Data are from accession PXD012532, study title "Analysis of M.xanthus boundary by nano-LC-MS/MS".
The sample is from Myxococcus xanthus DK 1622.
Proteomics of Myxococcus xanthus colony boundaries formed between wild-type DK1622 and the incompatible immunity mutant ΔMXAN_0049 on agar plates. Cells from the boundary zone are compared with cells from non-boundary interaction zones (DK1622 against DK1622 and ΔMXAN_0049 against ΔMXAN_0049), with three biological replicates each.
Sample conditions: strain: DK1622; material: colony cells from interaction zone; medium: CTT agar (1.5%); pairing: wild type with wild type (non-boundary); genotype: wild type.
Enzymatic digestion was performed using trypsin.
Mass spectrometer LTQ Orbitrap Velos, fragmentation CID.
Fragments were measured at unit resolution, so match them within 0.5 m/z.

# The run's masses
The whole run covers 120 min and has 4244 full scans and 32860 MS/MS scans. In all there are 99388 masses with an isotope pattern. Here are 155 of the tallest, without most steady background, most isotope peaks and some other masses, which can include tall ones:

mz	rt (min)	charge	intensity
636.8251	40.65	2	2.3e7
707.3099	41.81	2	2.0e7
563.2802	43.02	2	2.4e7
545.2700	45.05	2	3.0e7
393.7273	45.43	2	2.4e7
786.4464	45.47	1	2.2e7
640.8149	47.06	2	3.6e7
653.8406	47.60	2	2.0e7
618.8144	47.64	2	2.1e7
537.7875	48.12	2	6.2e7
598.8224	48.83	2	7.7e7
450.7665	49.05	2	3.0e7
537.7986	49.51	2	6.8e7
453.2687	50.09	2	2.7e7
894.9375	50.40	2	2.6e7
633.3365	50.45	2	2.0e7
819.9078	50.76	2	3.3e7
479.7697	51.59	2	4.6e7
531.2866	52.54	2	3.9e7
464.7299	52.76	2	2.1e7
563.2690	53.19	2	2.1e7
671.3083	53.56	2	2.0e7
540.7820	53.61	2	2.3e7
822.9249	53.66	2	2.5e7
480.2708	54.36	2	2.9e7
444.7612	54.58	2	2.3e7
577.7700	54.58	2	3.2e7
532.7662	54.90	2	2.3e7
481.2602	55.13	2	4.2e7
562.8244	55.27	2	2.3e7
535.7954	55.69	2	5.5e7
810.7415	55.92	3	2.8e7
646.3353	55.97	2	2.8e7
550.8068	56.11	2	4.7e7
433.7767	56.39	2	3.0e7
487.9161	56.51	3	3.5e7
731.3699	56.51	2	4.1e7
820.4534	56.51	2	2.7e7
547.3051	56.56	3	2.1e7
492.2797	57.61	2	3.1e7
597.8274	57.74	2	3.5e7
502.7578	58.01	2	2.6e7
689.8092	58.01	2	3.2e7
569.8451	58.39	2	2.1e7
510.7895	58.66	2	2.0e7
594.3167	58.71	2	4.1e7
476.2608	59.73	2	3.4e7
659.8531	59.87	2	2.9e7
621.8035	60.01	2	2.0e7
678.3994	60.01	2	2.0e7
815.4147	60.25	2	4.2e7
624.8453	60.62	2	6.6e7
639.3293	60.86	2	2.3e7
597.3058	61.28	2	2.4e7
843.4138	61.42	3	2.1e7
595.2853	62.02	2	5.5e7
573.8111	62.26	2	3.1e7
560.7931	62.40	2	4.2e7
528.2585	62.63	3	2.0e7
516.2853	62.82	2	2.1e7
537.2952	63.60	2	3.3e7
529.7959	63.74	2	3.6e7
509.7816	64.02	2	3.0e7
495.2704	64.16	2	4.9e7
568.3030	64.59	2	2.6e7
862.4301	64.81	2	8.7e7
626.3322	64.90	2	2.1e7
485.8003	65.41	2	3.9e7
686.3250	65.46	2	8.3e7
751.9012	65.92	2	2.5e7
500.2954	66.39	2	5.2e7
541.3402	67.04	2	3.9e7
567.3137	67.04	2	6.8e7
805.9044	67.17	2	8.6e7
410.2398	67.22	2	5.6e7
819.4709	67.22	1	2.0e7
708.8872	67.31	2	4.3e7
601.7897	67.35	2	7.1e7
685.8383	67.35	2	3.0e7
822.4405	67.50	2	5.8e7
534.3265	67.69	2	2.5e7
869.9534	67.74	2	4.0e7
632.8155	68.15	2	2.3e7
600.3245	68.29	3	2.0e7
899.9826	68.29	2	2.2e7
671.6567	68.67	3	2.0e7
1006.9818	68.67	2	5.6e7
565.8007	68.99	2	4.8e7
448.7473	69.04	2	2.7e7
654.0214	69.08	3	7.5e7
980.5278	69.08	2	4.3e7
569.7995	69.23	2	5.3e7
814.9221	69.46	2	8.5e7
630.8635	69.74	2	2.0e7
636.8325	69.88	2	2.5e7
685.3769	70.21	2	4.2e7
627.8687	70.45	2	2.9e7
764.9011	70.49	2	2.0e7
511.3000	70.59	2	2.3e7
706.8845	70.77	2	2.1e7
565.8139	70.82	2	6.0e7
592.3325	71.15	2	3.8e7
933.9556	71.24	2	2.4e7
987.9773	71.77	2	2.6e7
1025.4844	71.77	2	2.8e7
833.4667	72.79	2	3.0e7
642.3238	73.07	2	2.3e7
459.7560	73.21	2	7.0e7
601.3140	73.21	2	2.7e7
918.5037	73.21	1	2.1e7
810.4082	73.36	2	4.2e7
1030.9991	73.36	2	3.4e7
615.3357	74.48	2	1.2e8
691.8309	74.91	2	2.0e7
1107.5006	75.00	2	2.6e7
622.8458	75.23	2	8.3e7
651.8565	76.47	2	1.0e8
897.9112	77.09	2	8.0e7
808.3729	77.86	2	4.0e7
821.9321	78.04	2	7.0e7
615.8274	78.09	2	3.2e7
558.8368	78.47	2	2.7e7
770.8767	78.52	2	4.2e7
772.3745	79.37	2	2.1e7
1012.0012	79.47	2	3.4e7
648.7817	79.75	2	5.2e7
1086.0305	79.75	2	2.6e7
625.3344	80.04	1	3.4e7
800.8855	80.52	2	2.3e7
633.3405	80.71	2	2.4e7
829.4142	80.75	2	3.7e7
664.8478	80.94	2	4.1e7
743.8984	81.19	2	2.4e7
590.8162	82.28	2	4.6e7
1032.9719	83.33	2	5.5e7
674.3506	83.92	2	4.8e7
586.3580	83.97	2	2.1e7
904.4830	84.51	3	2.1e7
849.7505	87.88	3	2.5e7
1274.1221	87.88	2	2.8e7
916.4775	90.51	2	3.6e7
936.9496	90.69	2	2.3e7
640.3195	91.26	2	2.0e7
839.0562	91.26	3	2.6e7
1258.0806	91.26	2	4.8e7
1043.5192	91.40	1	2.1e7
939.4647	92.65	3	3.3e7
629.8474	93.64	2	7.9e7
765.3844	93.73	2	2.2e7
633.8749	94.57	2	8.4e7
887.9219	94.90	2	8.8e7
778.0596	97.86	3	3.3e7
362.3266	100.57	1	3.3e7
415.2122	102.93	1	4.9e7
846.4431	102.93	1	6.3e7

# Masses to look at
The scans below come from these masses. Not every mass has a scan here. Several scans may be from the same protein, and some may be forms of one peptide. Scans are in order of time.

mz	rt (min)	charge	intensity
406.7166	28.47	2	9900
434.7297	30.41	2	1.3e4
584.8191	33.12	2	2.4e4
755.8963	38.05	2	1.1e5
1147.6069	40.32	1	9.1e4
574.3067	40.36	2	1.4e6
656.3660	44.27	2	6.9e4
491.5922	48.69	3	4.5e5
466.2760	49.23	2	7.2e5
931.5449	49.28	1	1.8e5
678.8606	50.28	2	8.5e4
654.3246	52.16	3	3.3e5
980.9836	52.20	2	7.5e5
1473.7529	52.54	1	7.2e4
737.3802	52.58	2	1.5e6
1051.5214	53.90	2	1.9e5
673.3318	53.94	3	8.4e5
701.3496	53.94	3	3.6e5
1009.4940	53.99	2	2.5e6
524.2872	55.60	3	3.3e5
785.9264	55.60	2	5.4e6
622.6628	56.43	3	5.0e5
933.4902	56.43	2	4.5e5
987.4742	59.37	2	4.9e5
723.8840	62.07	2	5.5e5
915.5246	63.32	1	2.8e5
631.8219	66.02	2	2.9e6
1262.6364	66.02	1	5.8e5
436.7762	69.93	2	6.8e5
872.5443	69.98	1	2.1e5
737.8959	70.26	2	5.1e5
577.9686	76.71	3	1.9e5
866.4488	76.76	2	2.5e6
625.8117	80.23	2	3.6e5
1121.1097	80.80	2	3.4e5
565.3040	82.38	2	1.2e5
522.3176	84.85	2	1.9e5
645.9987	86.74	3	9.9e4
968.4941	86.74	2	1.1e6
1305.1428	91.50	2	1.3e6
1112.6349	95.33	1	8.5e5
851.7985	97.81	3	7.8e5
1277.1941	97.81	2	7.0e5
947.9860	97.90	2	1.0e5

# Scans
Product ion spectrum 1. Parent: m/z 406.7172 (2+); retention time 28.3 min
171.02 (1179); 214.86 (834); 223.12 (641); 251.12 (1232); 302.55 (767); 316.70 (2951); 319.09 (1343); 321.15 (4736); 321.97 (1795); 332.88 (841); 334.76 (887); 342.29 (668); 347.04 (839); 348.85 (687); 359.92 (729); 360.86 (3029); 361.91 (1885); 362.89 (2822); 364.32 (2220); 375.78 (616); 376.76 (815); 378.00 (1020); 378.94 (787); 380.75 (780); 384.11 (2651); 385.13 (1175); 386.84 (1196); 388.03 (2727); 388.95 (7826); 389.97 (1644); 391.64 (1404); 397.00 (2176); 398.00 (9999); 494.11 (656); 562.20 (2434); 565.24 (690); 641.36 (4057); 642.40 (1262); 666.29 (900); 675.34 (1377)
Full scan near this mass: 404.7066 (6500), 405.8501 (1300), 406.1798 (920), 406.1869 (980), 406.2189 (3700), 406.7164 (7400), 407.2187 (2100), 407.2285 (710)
Putative peptide: HLNEATK - 0.99
Source protein: Uncharacterized protein (MXAN_2454, Q1D9J9)
Peak identities: 223.12 a2, 251.12 b2, 319.09 y3, 398.00 precursor-H2O^2, 494.11 b4, 562.20 y5, 565.24 b5, 666.29 b6, 675.34 y6

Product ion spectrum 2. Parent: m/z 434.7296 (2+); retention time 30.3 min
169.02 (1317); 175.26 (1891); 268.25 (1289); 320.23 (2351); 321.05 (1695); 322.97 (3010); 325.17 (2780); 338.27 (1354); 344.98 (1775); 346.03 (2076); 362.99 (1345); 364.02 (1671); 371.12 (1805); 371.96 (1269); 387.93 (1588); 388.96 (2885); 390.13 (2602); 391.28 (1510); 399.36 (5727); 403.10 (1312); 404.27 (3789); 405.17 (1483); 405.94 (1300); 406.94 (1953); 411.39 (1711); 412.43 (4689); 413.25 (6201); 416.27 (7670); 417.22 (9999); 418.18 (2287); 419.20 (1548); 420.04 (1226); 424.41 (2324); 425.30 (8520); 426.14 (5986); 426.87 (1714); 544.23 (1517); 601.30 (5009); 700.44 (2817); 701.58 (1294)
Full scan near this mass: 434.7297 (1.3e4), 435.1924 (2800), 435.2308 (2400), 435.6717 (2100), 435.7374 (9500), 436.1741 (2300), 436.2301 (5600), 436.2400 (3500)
Putative peptide: APVGPGGAKD - 0.99
Source protein: Uncharacterized protein (MXAN_2454, Q1D9J9)
Peak identities: 169.02 b2, 268.25 b3, 325.17 b4, 399.36 y9^2, 404.27 b5-H2O, 425.30 precursor-H2O^2, 544.23 y6, 601.30 y7, 700.44 y8, 701.58 y8 M+1

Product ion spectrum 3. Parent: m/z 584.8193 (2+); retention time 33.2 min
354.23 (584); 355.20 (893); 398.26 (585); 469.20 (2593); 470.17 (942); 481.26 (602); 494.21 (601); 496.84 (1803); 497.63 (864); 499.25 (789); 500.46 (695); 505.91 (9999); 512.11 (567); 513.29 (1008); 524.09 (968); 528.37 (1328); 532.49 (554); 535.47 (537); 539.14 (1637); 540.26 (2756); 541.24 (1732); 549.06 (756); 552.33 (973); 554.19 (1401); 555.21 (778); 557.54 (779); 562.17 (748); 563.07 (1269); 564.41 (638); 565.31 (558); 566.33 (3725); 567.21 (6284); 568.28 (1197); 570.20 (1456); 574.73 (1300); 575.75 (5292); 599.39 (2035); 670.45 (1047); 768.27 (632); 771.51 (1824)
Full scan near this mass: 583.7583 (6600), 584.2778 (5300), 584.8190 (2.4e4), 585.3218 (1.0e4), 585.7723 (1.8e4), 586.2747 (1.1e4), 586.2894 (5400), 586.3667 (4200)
Putative peptide: SAPAATAAPAAAAK - 0.90
Source protein: Uncharacterized protein (MXAN_2454, Q1D9J9)
Peak identities: 398.26 b5, 481.26 b6-H2O, 499.25 b6, 505.91 y12^2, 528.37 y6, 552.33 b7-H2O, 570.20 b7, 575.75 precursor-H2O^2, 599.39 y7, 670.45 y8, 771.51 y9

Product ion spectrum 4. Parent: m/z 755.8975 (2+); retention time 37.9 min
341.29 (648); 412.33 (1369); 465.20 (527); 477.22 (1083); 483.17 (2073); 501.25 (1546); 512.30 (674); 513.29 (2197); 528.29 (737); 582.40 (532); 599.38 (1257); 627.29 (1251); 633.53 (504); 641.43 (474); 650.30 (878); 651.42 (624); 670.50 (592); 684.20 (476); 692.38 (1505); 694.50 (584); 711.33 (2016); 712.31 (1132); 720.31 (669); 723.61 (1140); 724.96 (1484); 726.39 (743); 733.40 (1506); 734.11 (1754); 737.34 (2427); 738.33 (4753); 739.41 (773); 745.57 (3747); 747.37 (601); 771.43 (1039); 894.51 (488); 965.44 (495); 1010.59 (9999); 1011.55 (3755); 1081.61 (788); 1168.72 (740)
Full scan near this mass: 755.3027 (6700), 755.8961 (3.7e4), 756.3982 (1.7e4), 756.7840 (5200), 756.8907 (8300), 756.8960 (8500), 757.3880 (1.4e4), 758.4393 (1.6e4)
Compared with scan 3, this peptide measures about 342.16 Da heavier. Shared peaks include that scan's y6, y7, y8 and y9.
Putative peptide: EAAASAPAATAAPAAAAK - 0.90
Source protein: Uncharacterized protein (MXAN_2454, Q1D9J9)
Peak identities: 412.33 b5-H2O, 483.17 b6-H2O, 501.25 b6, 528.29 y6, 582.40 y7-NH3, 599.38 y7, 641.43 a8, 670.50 y8, 771.43 y9, 894.51 b11-H2O, 965.44 b12-H2O, 1010.59 y12, 1011.55 y12 M+1, 1081.61 y13, 1168.72 y14

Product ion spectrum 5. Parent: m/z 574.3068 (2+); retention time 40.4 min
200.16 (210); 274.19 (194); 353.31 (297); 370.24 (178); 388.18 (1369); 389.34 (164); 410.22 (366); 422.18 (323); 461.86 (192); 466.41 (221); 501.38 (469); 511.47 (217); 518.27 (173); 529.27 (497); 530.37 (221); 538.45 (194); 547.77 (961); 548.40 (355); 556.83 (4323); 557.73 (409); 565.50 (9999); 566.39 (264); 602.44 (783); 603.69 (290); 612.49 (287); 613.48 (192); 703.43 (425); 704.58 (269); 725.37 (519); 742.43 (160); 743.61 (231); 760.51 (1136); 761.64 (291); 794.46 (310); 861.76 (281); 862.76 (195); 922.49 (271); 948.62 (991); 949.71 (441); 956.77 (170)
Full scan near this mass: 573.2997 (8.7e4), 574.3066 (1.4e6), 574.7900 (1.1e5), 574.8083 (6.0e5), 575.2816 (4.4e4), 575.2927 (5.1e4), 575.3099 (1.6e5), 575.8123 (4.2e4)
Putative peptide: QASTGTTINVR - 0.99
Source protein: Uncharacterized protein (MXAN_1372, Q1DCJ4)
Peak identities: 200.16 b2, 388.18 b4 or y3, 501.38 y4, 529.27 b6-NH3, 530.37 b6-NH3 M+1, 565.50 precursor-H2O^2, 602.44 y5, 703.43 y6, 760.51 y7, 761.64 y7 M+1, 948.62 y9, 949.71 y9 M+1

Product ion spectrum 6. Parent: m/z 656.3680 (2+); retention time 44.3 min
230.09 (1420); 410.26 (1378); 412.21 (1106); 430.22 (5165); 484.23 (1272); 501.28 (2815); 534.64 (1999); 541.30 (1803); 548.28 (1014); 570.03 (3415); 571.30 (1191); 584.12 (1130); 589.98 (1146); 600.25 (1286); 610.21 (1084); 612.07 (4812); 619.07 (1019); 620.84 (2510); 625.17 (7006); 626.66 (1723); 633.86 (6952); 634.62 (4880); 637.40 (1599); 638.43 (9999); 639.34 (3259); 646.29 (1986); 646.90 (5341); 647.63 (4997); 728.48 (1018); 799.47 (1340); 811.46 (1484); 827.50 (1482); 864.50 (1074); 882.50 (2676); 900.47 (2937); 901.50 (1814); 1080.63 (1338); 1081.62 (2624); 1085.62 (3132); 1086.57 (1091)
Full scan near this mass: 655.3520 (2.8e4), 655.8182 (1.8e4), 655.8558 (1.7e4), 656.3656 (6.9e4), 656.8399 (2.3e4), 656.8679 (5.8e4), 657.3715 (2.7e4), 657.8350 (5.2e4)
Putative peptide: LIGQTAQVAPADK - 0.99
Source protein: thymidine phosphorylase (pdp, Q1D0H5)
Peak identities: 412.21 b4, 430.22 y4, 484.23 y5-NH3, 501.28 y5, 600.25 y6, 646.90 precursor-H2O^2, 728.48 y7, 799.47 y8, 811.46 b8, 864.50 b9-H2O, 882.50 b9, 900.47 y9, 901.50 y9 M+1, 1085.62 y11, 1086.57 y11 M+1

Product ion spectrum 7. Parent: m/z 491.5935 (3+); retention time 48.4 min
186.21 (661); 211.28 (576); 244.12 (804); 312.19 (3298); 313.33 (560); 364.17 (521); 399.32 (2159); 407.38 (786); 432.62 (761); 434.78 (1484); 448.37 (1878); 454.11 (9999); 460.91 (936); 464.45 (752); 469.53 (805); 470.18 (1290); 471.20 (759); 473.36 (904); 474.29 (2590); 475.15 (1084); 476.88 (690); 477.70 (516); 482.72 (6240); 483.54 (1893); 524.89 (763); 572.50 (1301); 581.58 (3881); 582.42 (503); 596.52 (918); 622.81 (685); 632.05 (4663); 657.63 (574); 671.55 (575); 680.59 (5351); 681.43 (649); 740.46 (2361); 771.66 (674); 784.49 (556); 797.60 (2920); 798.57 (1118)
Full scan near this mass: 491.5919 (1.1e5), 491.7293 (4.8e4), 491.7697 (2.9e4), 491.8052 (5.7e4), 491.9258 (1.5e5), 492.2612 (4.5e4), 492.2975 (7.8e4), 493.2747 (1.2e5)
Putative peptide: none found

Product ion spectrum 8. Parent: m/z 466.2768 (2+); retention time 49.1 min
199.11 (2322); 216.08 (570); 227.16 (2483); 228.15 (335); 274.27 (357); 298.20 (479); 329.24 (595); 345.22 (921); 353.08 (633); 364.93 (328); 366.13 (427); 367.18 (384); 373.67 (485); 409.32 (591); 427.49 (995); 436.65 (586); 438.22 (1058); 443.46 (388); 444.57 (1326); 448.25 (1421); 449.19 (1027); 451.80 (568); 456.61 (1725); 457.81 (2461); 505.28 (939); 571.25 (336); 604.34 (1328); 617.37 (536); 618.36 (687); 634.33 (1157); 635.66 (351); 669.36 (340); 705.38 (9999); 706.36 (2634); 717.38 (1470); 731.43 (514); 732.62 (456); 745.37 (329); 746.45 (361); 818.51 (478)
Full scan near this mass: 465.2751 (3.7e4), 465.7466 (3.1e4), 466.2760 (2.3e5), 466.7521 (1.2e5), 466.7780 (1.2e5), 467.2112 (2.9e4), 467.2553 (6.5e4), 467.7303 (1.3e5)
Putative peptide: LLAEGSLTK - 0.99
Source protein: Cell division protein FtsK (MXAN_5187, Q1D1Y3)
Peak identities: 199.11 a2, 227.16 b2, 298.20 b3, 409.32 b4-H2O, 448.25 y4, 505.28 y5, 571.25 b6, 617.37 y6-NH3, 634.33 y6, 705.38 y7, 706.36 y7 M+1, 818.51 y8

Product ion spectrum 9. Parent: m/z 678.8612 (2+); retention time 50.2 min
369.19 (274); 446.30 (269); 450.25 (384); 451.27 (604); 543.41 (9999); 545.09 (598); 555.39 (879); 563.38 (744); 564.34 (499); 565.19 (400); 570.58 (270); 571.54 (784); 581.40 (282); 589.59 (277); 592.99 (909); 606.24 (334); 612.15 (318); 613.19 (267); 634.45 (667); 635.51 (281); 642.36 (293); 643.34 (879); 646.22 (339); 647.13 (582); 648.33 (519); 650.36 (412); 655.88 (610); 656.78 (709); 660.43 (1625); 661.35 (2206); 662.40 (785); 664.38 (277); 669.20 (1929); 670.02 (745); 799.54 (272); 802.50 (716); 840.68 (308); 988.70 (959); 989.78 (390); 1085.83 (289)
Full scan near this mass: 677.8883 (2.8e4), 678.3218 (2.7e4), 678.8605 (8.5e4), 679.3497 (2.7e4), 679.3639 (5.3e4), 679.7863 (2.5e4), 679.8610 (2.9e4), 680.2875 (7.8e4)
Putative peptide: GDVPPPPAAPPDVK - 0.99
Source protein: Uncharacterized protein (MXAN_2454, Q1D9J9)
Peak identities: 369.19 b4, 446.30 y9^2, 543.41 y11^2, 555.39 y5, 563.38 b6, 592.99 y12^2, 642.36 b7-H2O, 643.34 b7-NH3, 660.43 b7, 802.50 b9, 988.70 y10, 989.78 y10 M+1, 1085.83 y11

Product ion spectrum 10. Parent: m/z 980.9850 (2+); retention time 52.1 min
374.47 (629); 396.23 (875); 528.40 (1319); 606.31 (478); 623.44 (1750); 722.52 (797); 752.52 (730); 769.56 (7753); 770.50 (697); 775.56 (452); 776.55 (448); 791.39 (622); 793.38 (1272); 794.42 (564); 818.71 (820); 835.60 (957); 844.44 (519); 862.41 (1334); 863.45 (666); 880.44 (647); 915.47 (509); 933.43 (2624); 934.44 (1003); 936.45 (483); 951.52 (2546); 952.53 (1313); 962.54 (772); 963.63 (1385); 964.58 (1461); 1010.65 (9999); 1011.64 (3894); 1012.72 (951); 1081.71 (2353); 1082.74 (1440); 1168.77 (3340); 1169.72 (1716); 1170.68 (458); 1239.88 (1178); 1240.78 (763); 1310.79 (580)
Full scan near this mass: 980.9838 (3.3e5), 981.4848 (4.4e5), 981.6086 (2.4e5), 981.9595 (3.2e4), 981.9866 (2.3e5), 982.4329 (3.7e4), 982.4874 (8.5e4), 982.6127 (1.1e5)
Against scan 4, the neutral mass is about 450.17 Da heavier. Shared peaks include scan 4's y6, y12, y13 and y14. Moved by the same mass: that scan's b6 to 951.52 (b10 here).
Putative peptide: FSTDEAAASAPAATAAPAAAAK - 0.90
Source protein: Uncharacterized protein (MXAN_2454, Q1D9J9)
Peak identities: 528.40 y6, 623.44 a6, 722.52 b7, 775.56 b8-H2O, 793.38 b8, 794.42 b8 M+1, 862.41 b9-H2O, 880.44 b9, 933.43 b10-H2O, 934.44 b10-H2O M+1, 951.52 b10, 952.53 b10 M+1, 1010.65 y12, 1011.64 y12 M+1, 1081.71 y13, 1082.74 y13 M+1, 1168.77 y14, 1169.72 y14 M+1, 1239.88 y15, 1240.78 y15 M+1, 1310.79 y16

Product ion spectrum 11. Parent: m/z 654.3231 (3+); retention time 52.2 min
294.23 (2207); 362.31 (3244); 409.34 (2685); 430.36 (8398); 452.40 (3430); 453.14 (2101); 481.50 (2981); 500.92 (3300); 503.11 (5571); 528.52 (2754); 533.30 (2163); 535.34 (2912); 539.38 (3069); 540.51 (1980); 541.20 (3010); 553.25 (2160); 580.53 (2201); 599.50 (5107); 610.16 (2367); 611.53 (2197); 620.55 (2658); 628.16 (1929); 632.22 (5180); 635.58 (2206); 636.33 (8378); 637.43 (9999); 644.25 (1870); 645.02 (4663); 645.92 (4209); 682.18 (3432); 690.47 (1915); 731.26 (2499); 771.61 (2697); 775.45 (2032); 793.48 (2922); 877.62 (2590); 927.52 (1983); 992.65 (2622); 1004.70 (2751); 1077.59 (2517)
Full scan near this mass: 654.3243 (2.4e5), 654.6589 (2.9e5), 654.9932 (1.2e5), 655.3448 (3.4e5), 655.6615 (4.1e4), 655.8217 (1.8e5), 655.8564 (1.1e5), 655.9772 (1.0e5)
Compared with scan 4, the neutral mass is about 450.17 Da heavier. Shared peaks include that scan's y6, y7 and y9.
Putative peptide: FSTDEAAASAPAATAAPAAAAK - 0.75
Source protein: Uncharacterized protein (MXAN_2454, Q1D9J9), if the peptide is right
Peak identities: 528.52 y6, 541.20 y13^2, 580.53 b5, 599.50 y7, 611.53 y15-H2O^2, 620.55 y15^2, 637.43 b14-H2O^2, 682.18 b15^2, 771.61 y9, 775.45 b8-H2O, 793.48 b8

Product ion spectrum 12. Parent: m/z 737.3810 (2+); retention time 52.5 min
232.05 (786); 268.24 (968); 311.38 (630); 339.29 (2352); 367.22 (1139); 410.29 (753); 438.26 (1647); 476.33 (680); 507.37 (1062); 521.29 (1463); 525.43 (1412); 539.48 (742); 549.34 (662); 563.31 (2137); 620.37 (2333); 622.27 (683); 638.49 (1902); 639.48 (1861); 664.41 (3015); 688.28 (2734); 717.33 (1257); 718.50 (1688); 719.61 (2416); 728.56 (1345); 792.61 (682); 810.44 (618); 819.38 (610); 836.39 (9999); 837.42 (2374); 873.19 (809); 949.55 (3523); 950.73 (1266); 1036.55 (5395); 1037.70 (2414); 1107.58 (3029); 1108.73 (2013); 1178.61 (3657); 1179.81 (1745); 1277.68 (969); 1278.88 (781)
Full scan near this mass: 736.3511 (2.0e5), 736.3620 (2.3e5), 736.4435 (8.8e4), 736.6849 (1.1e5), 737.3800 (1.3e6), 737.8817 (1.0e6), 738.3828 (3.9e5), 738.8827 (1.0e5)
Putative peptide: VPVAASITATSEDGR - 0.99
Source protein: Uncharacterized protein (MXAN_1372, Q1DCJ4)
Peak identities: 232.05 y2, 268.24 a3, 339.29 a4, 367.22 b4, 410.29 a5, 438.26 b5, 476.33 y4, 507.37 b6-H2O, 525.43 b6, 563.31 y5, 620.37 b7-H2O, 638.49 b7, 664.41 y6, 717.33 y7-H2O, 728.56 precursor-H2O^2, 792.61 b9-H2O, 810.44 b9, 819.38 y8-NH3, 836.39 y8, 837.42 y8 M+1, 949.55 y9, 950.73 y9 M+1, 1036.55 y10, 1037.70 y10 M+1, 1107.58 y11, 1108.73 y11 M+1, 1178.61 y12, 1277.68 y13, 1278.88 y13 M+1

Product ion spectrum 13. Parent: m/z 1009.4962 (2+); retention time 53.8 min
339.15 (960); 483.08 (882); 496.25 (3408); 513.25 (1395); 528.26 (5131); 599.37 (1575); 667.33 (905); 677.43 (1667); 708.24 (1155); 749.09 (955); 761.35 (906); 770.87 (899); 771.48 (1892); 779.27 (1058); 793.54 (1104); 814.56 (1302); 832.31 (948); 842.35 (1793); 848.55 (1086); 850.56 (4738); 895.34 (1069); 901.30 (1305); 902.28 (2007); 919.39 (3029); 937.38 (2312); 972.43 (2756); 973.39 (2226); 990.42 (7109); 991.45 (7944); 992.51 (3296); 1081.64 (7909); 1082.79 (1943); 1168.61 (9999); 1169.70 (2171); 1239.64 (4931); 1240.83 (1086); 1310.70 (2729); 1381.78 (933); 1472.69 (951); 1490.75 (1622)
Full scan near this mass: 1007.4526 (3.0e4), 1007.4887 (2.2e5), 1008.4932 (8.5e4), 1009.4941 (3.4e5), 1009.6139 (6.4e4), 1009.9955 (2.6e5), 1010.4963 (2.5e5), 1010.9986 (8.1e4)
Against scan 10, the neutral mass is about 57.02 Da heavier. Recurring here: that scan's y6, y13, y14, y15 and y16. Shifted by that mass: scan 10's b7 to 779.27 (b8 here), b9 to 937.38 (b10 here).
Putative peptide: GFSTDEAAASAPAATAAPAAAAK - 0.90
Source protein: Uncharacterized protein (MXAN_2454, Q1D9J9)
Peak identities: 528.26 y6, 599.37 y7, 708.24 b7, 761.35 b8-H2O, 771.48 y9, 779.27 b8, 832.31 b9-H2O, 842.35 y10, 919.39 b10-H2O, 937.38 b10, 990.42 b11-H2O, 1081.64 y13, 1082.79 y13 M+1, 1168.61 y14, 1169.70 y14 M+1, 1239.64 y15, 1240.83 y15 M+1, 1310.70 y16, 1381.78 y17, 1472.69 b17-H2O, 1490.75 b17

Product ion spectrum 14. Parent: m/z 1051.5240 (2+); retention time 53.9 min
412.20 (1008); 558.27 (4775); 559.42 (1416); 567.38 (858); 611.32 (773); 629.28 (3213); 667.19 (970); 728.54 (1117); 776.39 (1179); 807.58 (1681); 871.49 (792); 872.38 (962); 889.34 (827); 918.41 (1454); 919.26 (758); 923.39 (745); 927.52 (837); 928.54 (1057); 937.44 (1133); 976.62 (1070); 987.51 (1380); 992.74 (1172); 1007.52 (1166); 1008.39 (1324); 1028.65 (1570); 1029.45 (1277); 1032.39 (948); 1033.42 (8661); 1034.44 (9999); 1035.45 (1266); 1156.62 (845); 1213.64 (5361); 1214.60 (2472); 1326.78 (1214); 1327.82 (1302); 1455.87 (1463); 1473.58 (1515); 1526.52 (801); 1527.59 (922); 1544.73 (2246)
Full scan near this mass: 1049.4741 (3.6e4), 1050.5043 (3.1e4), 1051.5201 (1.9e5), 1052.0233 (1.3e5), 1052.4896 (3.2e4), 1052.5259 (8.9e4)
Putative peptide: EVNC(+57.02)C(+57.02)LIGQTAQVAPADKK - 0.99
Source protein: thymidine phosphorylase (pdp, Q1D0H5)
Peak identities: 558.27 y5, 559.42 y5 M+1, 611.32 y6-H2O, 629.28 y6, 728.54 y7, 776.39 b6, 872.38 b7-NH3, 889.34 b7, 918.41 a8, 927.52 y9, 928.54 b8-H2O or y17-H2O^2, 937.44 y17^2, 1028.65 y10, 1156.62 y11, 1213.64 y12, 1214.60 y12 M+1, 1326.78 y13, 1473.58 b13, 1527.59 b14-NH3, 1544.73 b14

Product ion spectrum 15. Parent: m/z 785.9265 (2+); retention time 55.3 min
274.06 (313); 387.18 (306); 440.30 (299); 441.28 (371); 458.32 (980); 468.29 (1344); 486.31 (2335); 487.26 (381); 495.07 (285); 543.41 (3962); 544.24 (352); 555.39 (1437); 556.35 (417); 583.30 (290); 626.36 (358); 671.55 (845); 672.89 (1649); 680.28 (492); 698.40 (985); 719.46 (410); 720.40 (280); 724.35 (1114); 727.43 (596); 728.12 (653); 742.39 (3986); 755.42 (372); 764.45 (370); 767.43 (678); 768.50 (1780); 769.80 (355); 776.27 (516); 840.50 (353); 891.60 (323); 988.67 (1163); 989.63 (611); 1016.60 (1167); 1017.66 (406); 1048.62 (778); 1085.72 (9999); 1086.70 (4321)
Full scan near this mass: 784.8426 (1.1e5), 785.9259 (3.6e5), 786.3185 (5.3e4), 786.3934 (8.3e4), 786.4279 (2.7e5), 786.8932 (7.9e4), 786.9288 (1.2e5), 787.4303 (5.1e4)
Relative to scan 9, the neutral mass is about 214.13 Da heavier. Recurring here: that scan's y5, y10, y11 and y11^2. Shifted by that mass: that scan's b4 to 583.30 (b6 here), b9 to 1016.60 (b11 here).
Putative peptide: LTGDVPPPPAAPPDVK - 0.90
Source protein: Uncharacterized protein (MXAN_2454, Q1D9J9)
Peak identities: 387.18 b4, 440.30 y4-H2O, 441.28 y4-NH3, 458.32 y4, 468.29 b5-H2O, 486.31 b5, 487.26 b5 M+1, 495.07 y10^2, 543.41 y11^2, 555.39 y5, 556.35 y5 M+1, 583.30 b6, 626.36 y6, 891.60 y9, 988.67 y10, 989.63 y10 M+1, 1016.60 b11, 1017.66 b11 M+1, 1085.72 y11, 1086.70 y11 M+1

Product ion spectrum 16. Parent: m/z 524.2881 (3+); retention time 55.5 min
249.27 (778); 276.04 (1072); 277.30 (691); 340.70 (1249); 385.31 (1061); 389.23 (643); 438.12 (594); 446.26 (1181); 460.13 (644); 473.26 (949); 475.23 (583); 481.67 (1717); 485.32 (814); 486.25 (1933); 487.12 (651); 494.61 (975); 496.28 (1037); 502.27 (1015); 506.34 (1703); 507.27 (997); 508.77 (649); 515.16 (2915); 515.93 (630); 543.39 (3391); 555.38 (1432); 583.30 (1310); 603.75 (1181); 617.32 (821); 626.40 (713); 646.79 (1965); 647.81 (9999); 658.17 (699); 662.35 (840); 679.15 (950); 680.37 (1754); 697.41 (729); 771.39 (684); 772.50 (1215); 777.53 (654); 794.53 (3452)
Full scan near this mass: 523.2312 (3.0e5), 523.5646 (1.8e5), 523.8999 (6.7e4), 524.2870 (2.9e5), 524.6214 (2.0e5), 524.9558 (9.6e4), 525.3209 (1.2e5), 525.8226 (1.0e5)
Same neutral mass as scan 15, at another charge and at about the same time. Shared peaks include that scan's b5, b6, y5, y6 and y11^2.
Putative peptide: LTGDVPPPPAAPPDVK - 0.99
Source protein: Uncharacterized protein (MXAN_2454, Q1D9J9)
Peak identities: 446.26 y9^2, 473.26 b10^2, 486.25 b5, 487.12 b5 M+1, 508.77 b11^2, 543.39 y11^2, 555.38 y5, 583.30 b6, 626.40 y6, 662.35 b7-H2O, 679.15 y14^2, 680.37 b7, 697.41 y7, 794.53 y8

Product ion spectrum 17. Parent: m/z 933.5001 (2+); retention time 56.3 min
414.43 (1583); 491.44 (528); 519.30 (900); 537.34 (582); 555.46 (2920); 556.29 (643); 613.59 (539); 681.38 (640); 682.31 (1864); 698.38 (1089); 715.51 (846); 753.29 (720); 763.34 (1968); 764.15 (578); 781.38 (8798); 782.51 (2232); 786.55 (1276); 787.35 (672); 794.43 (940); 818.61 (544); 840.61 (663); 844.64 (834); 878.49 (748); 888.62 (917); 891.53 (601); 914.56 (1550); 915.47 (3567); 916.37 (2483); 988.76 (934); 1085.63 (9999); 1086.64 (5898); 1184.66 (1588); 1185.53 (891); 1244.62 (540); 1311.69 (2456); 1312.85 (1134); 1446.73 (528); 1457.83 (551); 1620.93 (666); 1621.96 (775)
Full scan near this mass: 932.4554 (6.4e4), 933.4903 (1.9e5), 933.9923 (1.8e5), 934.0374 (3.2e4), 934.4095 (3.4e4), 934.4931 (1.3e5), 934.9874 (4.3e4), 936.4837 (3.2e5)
Compared with scan 16, this peptide measures about 295.14 Da heavier. Shared peaks include scan 16's y5 and y8. Shifted by that mass: that scan's b5 to 781.38 (b8 here), b6 to 878.49 (b9 here).
Putative peptide: HASLTGDVPPPPAAPPDVK - 0.90
Source protein: Uncharacterized protein (MXAN_2454, Q1D9J9)
Peak identities: 537.34 y5-H2O, 555.46 y5, 556.29 y5 M+1, 682.31 b7, 763.34 b8-H2O, 764.15 b8-H2O M+1, 781.38 b8, 782.51 b8 M+1, 794.43 y8, 878.49 b9, 891.53 y9, 988.76 y10, 1085.63 y11, 1086.64 y11 M+1, 1184.66 y12, 1185.53 y12 M+1, 1311.69 b14, 1312.85 b14 M+1, 1457.83 y15, 1620.93 b17, 1621.96 b17 M+1

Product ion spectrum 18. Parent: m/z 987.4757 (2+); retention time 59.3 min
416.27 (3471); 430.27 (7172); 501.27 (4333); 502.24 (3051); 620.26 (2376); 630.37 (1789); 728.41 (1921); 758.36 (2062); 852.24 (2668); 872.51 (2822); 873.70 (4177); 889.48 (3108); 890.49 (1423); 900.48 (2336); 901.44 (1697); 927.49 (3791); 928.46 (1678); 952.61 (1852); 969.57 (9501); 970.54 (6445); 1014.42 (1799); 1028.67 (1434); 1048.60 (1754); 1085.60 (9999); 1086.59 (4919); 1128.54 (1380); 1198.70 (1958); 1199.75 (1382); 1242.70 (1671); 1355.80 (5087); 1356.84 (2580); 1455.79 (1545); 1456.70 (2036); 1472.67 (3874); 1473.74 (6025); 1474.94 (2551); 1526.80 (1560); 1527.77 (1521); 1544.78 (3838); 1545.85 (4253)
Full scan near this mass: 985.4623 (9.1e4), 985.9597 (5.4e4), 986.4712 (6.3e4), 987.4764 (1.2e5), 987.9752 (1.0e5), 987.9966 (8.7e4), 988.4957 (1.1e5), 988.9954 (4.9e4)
Compared with scan 14, this peptide measures about 128.10 Da lighter. The peaks in common include scan 14's b7, b13 and b14. Shifted by that mass: that scan's y5 to 430.27 (y4 here), y6 to 501.27 (y5 here), y10 to 900.48 (y9 here), y11 to 1028.67 (y10 here), y12 to 1085.60 (y11 here).
Putative peptide: EVNC(+57.02)C(+57.02)LIGQTAQVAPADK - 0.90
Source protein: thymidine phosphorylase (pdp, Q1D0H5)
Peak identities: 430.27 y4, 501.27 y5, 728.41 y7, 758.36 b6-H2O, 872.51 b7-NH3, 873.70 y16^2, 889.48 b7, 890.49 b7 M+1, 900.48 y9, 901.44 y9 M+1, 1028.67 y10, 1085.60 y11, 1086.59 y11 M+1, 1198.70 y12, 1199.75 y12 M+1, 1455.79 b13-H2O, 1456.70 b13-NH3, 1473.74 b13, 1474.94 b13 M+1, 1526.80 b14-H2O, 1544.78 b14, 1545.85 b14 M+1

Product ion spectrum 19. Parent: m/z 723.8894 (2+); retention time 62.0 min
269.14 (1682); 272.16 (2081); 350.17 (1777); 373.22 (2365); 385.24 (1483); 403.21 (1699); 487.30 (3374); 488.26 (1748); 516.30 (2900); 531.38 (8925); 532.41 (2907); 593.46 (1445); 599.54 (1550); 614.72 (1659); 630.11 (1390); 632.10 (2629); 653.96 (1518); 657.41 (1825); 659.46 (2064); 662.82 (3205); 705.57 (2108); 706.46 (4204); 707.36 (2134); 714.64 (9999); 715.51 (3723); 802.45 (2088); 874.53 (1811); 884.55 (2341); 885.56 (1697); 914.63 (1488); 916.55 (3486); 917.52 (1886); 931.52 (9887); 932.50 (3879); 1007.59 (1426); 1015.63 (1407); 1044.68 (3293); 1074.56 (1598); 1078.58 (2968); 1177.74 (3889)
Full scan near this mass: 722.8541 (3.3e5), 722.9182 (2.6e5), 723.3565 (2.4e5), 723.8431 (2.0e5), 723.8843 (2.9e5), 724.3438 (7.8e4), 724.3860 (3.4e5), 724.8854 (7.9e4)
Putative peptide: MSALLGNTKPGASLS - 0.90
Source protein: Uncharacterized protein (MXAN_2454, Q1D9J9)
Peak identities: 272.16 b3-H2O, 385.24 b4-H2O, 403.21 b4, 516.30 b5, 531.38 y6, 532.41 y6 M+1, 659.46 y7, 714.64 precursor-H2O^2, 874.53 y9, 916.55 b9, 917.52 b9 M+1, 931.52 y10, 932.50 y10 M+1, 1044.68 y11

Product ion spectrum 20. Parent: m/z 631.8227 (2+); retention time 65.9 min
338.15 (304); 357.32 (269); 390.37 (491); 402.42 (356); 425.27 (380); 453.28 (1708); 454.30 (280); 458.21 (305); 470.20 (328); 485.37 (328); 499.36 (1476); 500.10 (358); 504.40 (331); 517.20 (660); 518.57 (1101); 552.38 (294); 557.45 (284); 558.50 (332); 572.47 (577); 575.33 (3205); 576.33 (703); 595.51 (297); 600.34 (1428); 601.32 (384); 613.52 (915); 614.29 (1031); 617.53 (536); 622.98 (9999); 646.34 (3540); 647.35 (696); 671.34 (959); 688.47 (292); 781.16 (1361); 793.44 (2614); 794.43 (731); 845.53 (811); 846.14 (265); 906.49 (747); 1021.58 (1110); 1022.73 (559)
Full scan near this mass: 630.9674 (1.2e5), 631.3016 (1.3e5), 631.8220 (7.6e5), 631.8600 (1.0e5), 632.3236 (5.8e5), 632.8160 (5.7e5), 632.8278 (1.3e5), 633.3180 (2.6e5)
Putative peptide: QLDLFAGQNEK - 0.99
Source protein: Uncharacterized protein (MXAN_1372, Q1DCJ4)
Peak identities: 357.32 b3, 390.37 y3, 453.28 b4-NH3, 454.30 b4-NH3 M+1, 470.20 b4, 575.33 y5, 576.33 y5 M+1, 600.34 b5-NH3, 601.32 b5-NH3 M+1, 617.53 b5, 622.98 precursor-H2O^2, 646.34 y6, 647.35 y6 M+1, 671.34 b6-NH3, 688.47 b6, 793.44 y7, 794.43 y7 M+1, 845.53 a8, 906.49 y8, 1021.58 y9, 1022.73 y9 M+1

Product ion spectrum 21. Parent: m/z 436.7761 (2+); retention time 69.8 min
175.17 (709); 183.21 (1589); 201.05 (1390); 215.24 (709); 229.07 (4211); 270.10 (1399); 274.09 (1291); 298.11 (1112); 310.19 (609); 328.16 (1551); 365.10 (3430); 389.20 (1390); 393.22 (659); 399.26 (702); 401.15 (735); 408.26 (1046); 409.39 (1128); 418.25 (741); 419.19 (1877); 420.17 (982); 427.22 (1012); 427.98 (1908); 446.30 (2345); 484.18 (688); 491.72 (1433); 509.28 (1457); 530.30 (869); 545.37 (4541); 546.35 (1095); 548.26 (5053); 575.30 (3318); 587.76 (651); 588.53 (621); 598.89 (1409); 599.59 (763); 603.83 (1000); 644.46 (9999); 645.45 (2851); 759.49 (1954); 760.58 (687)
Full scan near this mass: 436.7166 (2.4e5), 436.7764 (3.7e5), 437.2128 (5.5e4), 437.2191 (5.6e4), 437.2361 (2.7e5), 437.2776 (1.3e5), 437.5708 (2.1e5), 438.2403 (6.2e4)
Putative peptide: LDVVSLVK - 0.98
Source protein: Cell division protein FtsK (MXAN_5187, Q1D1Y3)
Peak identities: 201.05 a2, 229.07 b2, 310.19 b3-H2O, 328.16 b3, 399.26 a4, 427.22 b4, 427.98 precursor-H2O^2, 446.30 y4, 545.37 y5, 546.35 y5 M+1, 644.46 y6, 645.45 y6 M+1, 759.49 y7, 760.58 y7 M+1

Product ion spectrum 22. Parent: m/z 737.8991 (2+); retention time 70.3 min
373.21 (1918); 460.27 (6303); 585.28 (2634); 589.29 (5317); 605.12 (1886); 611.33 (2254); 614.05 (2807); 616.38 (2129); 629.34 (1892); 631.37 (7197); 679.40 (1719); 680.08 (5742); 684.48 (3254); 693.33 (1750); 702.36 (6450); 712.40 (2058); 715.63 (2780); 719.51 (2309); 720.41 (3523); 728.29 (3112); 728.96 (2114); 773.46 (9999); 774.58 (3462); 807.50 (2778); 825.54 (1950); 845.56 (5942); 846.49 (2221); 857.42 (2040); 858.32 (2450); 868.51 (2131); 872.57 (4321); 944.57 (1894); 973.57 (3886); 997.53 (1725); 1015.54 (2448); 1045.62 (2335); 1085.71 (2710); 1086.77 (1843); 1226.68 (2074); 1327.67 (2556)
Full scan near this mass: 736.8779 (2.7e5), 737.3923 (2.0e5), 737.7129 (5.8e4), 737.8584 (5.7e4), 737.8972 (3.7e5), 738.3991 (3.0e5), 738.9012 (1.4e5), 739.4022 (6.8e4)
Putative peptide: FTGPVTVALESPTR - 0.99
Source protein: Uncharacterized protein (MXAN_1372, Q1DCJ4)
Peak identities: 373.21 y3, 460.27 y4, 585.28 b6-H2O, 589.29 y5, 614.05 y12^2, 702.36 y6 or b7, 728.96 precursor-H2O^2, 773.46 y7, 774.58 y7 M+1, 868.51 b9-H2O, 872.57 y8, 973.57 y9, 997.53 b10-H2O, 1015.54 b10, 1226.68 y12, 1327.67 y13

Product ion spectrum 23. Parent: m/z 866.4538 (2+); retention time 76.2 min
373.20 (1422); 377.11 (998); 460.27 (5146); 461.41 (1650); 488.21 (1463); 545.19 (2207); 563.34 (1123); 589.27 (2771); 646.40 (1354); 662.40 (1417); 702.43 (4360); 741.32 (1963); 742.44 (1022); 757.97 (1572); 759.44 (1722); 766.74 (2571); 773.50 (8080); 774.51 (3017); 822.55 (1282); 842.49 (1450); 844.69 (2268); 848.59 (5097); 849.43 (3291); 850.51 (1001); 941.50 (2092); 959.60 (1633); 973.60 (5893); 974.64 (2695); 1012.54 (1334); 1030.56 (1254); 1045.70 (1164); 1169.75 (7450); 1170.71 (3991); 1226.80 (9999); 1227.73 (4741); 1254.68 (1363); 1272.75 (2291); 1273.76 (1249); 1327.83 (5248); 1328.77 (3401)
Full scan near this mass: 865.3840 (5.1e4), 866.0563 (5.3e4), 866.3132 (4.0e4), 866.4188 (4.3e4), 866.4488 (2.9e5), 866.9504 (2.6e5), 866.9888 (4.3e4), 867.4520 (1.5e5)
Relative to scan 22, this peptide measures about 257.11 Da heavier. Recurring here: scan 22's y3, y4, y5, y7, y9, y12 and y13. Shifted by that mass: scan 22's b10 to 1272.75 (b13 here).
Putative peptide: AEGFTGPVTVALESPTR - 0.99
Source protein: Uncharacterized protein (MXAN_1372, Q1DCJ4)
Peak identities: 373.20 y3, 460.27 y4, 461.41 y4 M+1, 488.21 b5-H2O, 545.19 b6-H2O, 563.34 b6, 589.27 y5, 702.43 y6, 759.44 b8, 766.74 y15^2, 773.50 y7, 774.51 y7 M+1, 842.49 b9-H2O, 941.50 b10-H2O, 959.60 b10, 973.60 y9, 974.64 y9 M+1, 1012.54 b11-H2O, 1030.56 b11, 1169.75 y11, 1170.71 y11 M+1, 1226.80 y12, 1227.73 y12 M+1, 1254.68 b13-H2O, 1272.75 b13, 1273.76 b13 M+1, 1327.83 y13, 1328.77 y13 M+1

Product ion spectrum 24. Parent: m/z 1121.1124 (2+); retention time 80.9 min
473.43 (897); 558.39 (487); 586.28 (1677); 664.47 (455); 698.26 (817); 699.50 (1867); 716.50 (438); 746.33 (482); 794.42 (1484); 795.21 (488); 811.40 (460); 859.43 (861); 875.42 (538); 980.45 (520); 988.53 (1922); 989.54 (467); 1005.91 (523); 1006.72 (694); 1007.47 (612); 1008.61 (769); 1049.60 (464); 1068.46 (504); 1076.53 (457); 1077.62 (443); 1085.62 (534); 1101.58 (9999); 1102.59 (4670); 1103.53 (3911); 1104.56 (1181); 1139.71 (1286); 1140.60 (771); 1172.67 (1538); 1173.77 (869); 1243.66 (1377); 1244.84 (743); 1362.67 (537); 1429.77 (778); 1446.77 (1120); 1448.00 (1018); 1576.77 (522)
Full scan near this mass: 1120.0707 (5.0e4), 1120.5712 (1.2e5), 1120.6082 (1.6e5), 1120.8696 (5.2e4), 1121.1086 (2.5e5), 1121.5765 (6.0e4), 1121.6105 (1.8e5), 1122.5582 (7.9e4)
Putative peptide: LAAMPEVVSVAAPPLPEQPAPR isolated at M+1 - 0.60
Source protein: Cell division protein FtsK (MXAN_5187, Q1D1Y3), if the peptide is right
Peak identities: 794.42 y7, 811.40 b8, 1068.46 b11, 1101.58 y10, 1102.59 y10 M+1, 1139.71 b12, 1140.60 b12 M+1, 1172.67 y11, 1173.77 y11 M+1, 1243.66 y12, 1244.84 y12 M+1, 1429.77 y14, 1446.77 b15

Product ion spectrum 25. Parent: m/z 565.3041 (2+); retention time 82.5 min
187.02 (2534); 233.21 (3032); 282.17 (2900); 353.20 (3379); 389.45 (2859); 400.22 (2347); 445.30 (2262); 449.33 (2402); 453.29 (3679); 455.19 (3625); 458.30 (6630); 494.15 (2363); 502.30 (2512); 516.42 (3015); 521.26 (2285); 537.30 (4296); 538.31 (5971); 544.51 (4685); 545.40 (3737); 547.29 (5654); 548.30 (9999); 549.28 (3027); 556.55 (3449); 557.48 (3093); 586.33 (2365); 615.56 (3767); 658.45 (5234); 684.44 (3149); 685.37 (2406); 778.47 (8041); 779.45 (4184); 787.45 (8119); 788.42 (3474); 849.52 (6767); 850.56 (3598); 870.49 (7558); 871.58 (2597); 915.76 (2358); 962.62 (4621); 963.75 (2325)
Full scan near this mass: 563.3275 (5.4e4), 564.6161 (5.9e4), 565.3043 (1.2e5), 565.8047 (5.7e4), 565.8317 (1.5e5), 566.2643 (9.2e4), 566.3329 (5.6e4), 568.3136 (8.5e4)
Putative peptide: DVQGWVNALK - 0.99
Source protein: Tim44-like domain-containing protein (MXAN_3756, Q1D5Y5)
Peak identities: 187.02 a2, 400.22 b4, 445.30 y4, 458.30 y8^2, 544.51 y5, 556.55 precursor-H2O^2, 586.33 b5, 787.45 y7, 788.42 y7 M+1, 870.49 b8, 871.58 b8 M+1, 915.76 y8

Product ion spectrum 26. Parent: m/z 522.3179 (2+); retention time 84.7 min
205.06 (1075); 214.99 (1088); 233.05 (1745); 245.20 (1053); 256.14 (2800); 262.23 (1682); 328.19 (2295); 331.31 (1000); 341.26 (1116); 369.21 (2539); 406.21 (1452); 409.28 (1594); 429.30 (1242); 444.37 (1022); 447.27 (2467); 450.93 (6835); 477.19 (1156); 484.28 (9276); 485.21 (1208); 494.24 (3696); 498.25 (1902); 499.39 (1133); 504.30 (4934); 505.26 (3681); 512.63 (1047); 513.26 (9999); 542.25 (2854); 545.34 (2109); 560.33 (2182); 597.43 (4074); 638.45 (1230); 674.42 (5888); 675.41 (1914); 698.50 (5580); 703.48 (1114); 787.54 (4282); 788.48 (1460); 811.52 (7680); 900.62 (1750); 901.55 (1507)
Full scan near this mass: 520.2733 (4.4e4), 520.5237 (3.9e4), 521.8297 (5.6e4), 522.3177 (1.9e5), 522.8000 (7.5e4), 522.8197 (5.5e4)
Putative peptide: MTLTLPVLR - 0.99
Source protein: 6-phosphogluconolactonase (pgl, Q1DDR0)
Peak identities: 205.06 a2, 233.05 b2, 328.19 b3-H2O, 369.21 y3-H2O, 406.21 y7^2, 429.30 b4-H2O, 447.27 b4, 484.28 y4, 485.21 y4 M+1, 513.26 precursor-H2O^2, 542.25 b5-H2O, 560.33 b5, 597.43 y5, 698.50 y6, 811.52 y7

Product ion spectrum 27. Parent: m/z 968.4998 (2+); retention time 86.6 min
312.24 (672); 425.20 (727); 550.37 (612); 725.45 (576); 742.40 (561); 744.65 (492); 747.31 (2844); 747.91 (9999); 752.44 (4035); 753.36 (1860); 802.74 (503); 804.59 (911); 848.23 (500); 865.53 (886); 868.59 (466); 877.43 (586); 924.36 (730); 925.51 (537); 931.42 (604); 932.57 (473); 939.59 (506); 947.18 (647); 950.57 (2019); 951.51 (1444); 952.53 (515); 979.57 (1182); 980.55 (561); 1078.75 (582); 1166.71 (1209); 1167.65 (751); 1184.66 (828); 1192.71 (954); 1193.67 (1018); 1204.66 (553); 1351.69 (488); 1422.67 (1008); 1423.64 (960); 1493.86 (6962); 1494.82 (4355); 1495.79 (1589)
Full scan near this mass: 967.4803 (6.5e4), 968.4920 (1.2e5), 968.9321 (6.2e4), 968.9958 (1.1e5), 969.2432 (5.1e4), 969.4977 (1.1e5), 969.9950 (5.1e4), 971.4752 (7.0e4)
Putative peptide: LESIPGFNVNLPTSEYR - 0.90
Source protein: thymidine phosphorylase (pdp, Q1D0H5)
Peak identities: 312.24 b3-H2O, 425.20 b4-H2O, 744.65 b7, 747.31 y13^2, 752.44 y6, 753.36 y6 M+1, 865.53 y7, 939.59 b9-H2O, 979.57 y8, 980.55 y8 M+1, 1078.75 y9, 1166.71 b11-H2O, 1184.66 b11, 1192.71 y10, 1493.86 y13, 1494.82 y13 M+1

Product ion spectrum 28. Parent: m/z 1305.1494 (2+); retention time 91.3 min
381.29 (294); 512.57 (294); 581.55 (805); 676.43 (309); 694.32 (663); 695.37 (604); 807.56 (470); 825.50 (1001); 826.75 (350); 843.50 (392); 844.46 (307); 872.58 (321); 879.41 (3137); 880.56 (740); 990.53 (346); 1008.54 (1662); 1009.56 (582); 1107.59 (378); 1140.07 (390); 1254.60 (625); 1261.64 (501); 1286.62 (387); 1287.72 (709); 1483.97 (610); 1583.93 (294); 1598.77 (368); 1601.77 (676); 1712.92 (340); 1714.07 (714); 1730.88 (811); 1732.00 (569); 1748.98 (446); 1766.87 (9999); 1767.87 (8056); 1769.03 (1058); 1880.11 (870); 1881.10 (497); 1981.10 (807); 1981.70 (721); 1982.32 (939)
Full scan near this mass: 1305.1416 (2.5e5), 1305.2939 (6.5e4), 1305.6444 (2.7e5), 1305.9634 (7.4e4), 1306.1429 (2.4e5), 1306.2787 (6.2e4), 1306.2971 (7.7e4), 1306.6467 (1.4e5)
Putative peptide: ISMPTVTIPADQTFVEPYIDTDR - 0.90
Source protein: Uncharacterized protein (MXAN_1372, Q1DCJ4)
Peak identities: 825.50 b8-H2O, 843.50 b8, 879.41 y7, 880.56 y7 M+1, 990.53 y8-H2O, 1008.54 y8, 1009.56 y8 M+1, 1107.59 y9, 1483.97 y12, 1583.93 b15-H2O, 1598.77 y13, 1601.77 b15, 1712.92 b16-H2O, 1730.88 b16, 1732.00 b16 M+1, 1748.98 y15-H2O, 1766.87 y15, 1767.87 y15 M+1, 1880.11 y16, 1881.10 y16 M+1, 1981.10 y17

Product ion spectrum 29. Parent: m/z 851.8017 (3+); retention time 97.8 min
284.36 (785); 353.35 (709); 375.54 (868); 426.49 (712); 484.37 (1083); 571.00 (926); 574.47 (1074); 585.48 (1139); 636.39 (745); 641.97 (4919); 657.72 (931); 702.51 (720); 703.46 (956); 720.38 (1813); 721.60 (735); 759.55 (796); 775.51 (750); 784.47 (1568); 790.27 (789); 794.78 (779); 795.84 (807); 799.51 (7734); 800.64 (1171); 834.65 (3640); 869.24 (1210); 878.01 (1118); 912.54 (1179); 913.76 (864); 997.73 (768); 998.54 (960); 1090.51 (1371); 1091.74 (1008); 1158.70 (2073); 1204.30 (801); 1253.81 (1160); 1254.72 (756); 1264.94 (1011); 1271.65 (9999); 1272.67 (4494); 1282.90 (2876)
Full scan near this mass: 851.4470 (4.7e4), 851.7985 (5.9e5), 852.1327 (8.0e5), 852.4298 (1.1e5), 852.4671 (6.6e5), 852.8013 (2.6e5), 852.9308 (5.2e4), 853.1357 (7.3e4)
Putative peptide: IAFDLPDTLTAIPGESLPVDITVR - 0.90
Source protein: Uncharacterized protein (MXAN_1372, Q1DCJ4)
Peak identities: 375.54 y3, 585.48 y5-H2O, 636.39 b12^2, 641.97 y12^2, 702.51 y6, 775.51 y15-H2O^2, 784.47 y15^2, 799.51 y7, 800.64 y7 M+1, 869.24 b17-H2O^2, 878.01 b17^2, 912.54 y8, 997.73 y19^2, 1090.51 b21^2, 1158.70 b11, 1253.81 b12-H2O, 1254.72 b12-H2O M+1, 1271.65 b12, 1272.67 b12 M+1, 1282.90 y12

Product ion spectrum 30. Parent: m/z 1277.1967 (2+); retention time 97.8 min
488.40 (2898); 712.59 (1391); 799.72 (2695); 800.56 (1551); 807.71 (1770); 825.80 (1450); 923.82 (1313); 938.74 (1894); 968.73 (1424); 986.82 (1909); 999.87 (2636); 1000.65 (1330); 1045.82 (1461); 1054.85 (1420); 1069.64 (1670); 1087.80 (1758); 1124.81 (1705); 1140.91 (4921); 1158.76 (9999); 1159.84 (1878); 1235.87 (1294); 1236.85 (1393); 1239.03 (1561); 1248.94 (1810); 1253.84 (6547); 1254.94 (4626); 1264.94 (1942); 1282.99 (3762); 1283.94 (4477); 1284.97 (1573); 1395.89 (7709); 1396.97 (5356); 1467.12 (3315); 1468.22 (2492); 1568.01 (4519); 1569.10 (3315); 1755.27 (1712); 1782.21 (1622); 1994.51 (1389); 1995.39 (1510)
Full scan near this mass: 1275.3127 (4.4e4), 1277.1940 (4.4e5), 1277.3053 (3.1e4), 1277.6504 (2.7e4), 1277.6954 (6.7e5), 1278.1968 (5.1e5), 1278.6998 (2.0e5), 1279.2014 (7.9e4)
The same neutral mass as scan 29, at another charge and at about the same time. Shared peaks include scan 29's b11, y7 and y12.
Putative peptide: IAFDLPDTLTAIPGESLPVDITVR - 0.90
Source protein: Uncharacterized protein (MXAN_1372, Q1DCJ4)
Peak identities: 488.40 y4, 799.72 y7, 800.56 y7 M+1, 968.73 b9-H2O, 986.82 b9, 999.87 y9, 1069.64 b10-H2O, 1087.80 b10, 1140.91 b11-H2O, 1158.76 b11, 1159.84 b11 M+1, 1253.84 b12-H2O, 1254.94 b12-H2O M+1, 1264.94 y12-H2O, 1282.99 y12, 1395.89 y13, 1396.97 y13 M+1, 1467.12 y14, 1468.22 y14 M+1, 1568.01 y15, 1569.10 y15 M+1, 1755.27 b17, 1782.21 y17, 1994.51 y19, 1995.39 y19 M+1

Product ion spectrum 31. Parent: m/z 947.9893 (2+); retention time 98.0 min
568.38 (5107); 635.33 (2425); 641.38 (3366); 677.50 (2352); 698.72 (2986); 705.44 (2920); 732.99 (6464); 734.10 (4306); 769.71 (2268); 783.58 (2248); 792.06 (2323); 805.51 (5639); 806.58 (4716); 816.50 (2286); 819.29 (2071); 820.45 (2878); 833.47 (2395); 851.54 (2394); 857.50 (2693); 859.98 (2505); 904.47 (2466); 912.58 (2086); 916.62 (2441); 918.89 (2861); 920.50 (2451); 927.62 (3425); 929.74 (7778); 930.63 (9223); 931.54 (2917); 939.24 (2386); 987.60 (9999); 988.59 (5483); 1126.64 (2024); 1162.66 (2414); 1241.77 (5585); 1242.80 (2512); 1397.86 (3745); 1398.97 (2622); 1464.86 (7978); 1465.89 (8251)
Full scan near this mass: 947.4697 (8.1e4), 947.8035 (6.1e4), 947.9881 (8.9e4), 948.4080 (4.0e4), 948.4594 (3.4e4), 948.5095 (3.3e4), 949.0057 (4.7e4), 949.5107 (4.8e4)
Putative peptide: VDVLAGVDSAYGLMSELR - 0.90
Source protein: Uncharacterized protein (MXAN_1353, Q1DCL3)
Peak identities: 635.33 y5, 769.71 b8, 805.51 y7, 927.62 b10, 939.24 precursor-H2O^2, 1126.64 y10, 1241.77 y11, 1397.86 y13, 1398.97 y13 M+1

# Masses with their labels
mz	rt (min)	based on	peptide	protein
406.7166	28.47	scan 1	HLNEATK	Uncharacterized protein (Q1D9J9)
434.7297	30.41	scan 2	APVGPGGAKD	Uncharacterized protein (Q1D9J9)
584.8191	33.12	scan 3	SAPAATAAPAAAAK	Uncharacterized protein (Q1D9J9)
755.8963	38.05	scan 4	EAAASAPAATAAPAAAAK	Uncharacterized protein (Q1D9J9)
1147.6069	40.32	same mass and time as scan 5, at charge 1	QASTGTTINVR	Uncharacterized protein (Q1DCJ4)
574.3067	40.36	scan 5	QASTGTTINVR	Uncharacterized protein (Q1DCJ4)
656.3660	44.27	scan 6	LIGQTAQVAPADK	pdp
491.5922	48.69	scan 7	unassigned	-
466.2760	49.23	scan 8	LLAEGSLTK	Cell division protein FtsK (Q1D1Y3)
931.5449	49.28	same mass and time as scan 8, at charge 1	LLAEGSLTK	Cell division protein FtsK (Q1D1Y3)
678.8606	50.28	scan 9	GDVPPPPAAPPDVK	Uncharacterized protein (Q1D9J9)
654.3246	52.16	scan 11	FSTDEAAASAPAATAAPAAAAK (uncertain)	Uncharacterized protein (Q1D9J9), if the peptide is right
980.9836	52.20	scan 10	FSTDEAAASAPAATAAPAAAAK	Uncharacterized protein (Q1D9J9)
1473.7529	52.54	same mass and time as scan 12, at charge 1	VPVAASITATSEDGR	Uncharacterized protein (Q1DCJ4)
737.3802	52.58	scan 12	VPVAASITATSEDGR	Uncharacterized protein (Q1DCJ4)
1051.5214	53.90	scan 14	EVNC(+57.02)C(+57.02)LIGQTAQVAPADKK	pdp
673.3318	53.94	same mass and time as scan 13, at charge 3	GFSTDEAAASAPAATAAPAAAAK	Uncharacterized protein (Q1D9J9)
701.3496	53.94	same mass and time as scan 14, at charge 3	EVNC(+57.02)C(+57.02)LIGQTAQVAPADKK	pdp
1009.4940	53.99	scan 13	GFSTDEAAASAPAATAAPAAAAK	Uncharacterized protein (Q1D9J9)
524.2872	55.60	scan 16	LTGDVPPPPAAPPDVK	Uncharacterized protein (Q1D9J9)
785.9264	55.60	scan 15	LTGDVPPPPAAPPDVK	Uncharacterized protein (Q1D9J9)
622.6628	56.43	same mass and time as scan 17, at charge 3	HASLTGDVPPPPAAPPDVK	Uncharacterized protein (Q1D9J9)
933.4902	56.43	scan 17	HASLTGDVPPPPAAPPDVK	Uncharacterized protein (Q1D9J9)
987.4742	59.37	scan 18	EVNC(+57.02)C(+57.02)LIGQTAQVAPADK	pdp
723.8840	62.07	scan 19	MSALLGNTKPGASLS	Uncharacterized protein (Q1D9J9)
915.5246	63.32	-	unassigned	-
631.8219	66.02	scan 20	QLDLFAGQNEK	Uncharacterized protein (Q1DCJ4)
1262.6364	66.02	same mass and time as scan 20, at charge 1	QLDLFAGQNEK	Uncharacterized protein (Q1DCJ4)
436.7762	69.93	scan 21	LDVVSLVK	Cell division protein FtsK (Q1D1Y3)
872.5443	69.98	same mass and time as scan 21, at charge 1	LDVVSLVK	Cell division protein FtsK (Q1D1Y3)
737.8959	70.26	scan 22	FTGPVTVALESPTR	Uncharacterized protein (Q1DCJ4)
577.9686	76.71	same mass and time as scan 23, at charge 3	AEGFTGPVTVALESPTR	Uncharacterized protein (Q1DCJ4)
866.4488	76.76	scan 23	AEGFTGPVTVALESPTR	Uncharacterized protein (Q1DCJ4)
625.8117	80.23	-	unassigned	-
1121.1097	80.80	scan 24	LAAMPEVVSVAAPPLPEQPAPR isolated at M+1 (uncertain)	Cell division protein FtsK (Q1D1Y3), if the peptide is right
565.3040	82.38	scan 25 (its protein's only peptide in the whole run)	DVQGWVNALK	Tim44-like domain-containing protein (Q1D5Y5) (rests on one peptide)
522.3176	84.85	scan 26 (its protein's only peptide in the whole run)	MTLTLPVLR	pgl (rests on one peptide)
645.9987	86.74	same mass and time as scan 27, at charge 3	LESIPGFNVNLPTSEYR	pdp
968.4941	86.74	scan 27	LESIPGFNVNLPTSEYR	pdp
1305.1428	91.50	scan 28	ISMPTVTIPADQTFVEPYIDTDR	Uncharacterized protein (Q1DCJ4)
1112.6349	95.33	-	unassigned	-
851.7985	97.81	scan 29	IAFDLPDTLTAIPGESLPVDITVR	Uncharacterized protein (Q1DCJ4)
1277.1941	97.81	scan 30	IAFDLPDTLTAIPGESLPVDITVR	Uncharacterized protein (Q1DCJ4)
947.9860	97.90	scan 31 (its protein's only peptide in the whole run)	VDVLAGVDSAYGLMSELR	Uncharacterized protein (Q1DCL3) (rests on one peptide)

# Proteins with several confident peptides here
- Scans 1, 2, 3, 4, 9, 10, 13, 15, 16, 17 and 19: 10 peptides of Uncharacterized protein (MXAN_2454, Q1D9J9). These scans cover residues 51-65, 79-85, 111-143 and 152-170 of its 193 residues. Scan 11 may belong here too.
- Scans 5, 12, 20, 22, 23, 28, 29 and 30: 7 peptides of Uncharacterized protein (MXAN_1372, Q1DCJ4). These scans cover residues 51-74, 168-178, 186-202, 204-226 and 231-256 of its 256 residues.
- Scans 6, 14, 18 and 27: 4 peptides of thymidine phosphorylase (pdp, Q1D0H5). These scans cover residues 124-140 and 145-163 of its 434 residues.
- Scans 8 and 21: 2 peptides of Cell division protein FtsK (MXAN_5187, Q1D1Y3). These scans cover residues 201-208 and 280-288 of its 742 residues. Scan 24 may belong here too.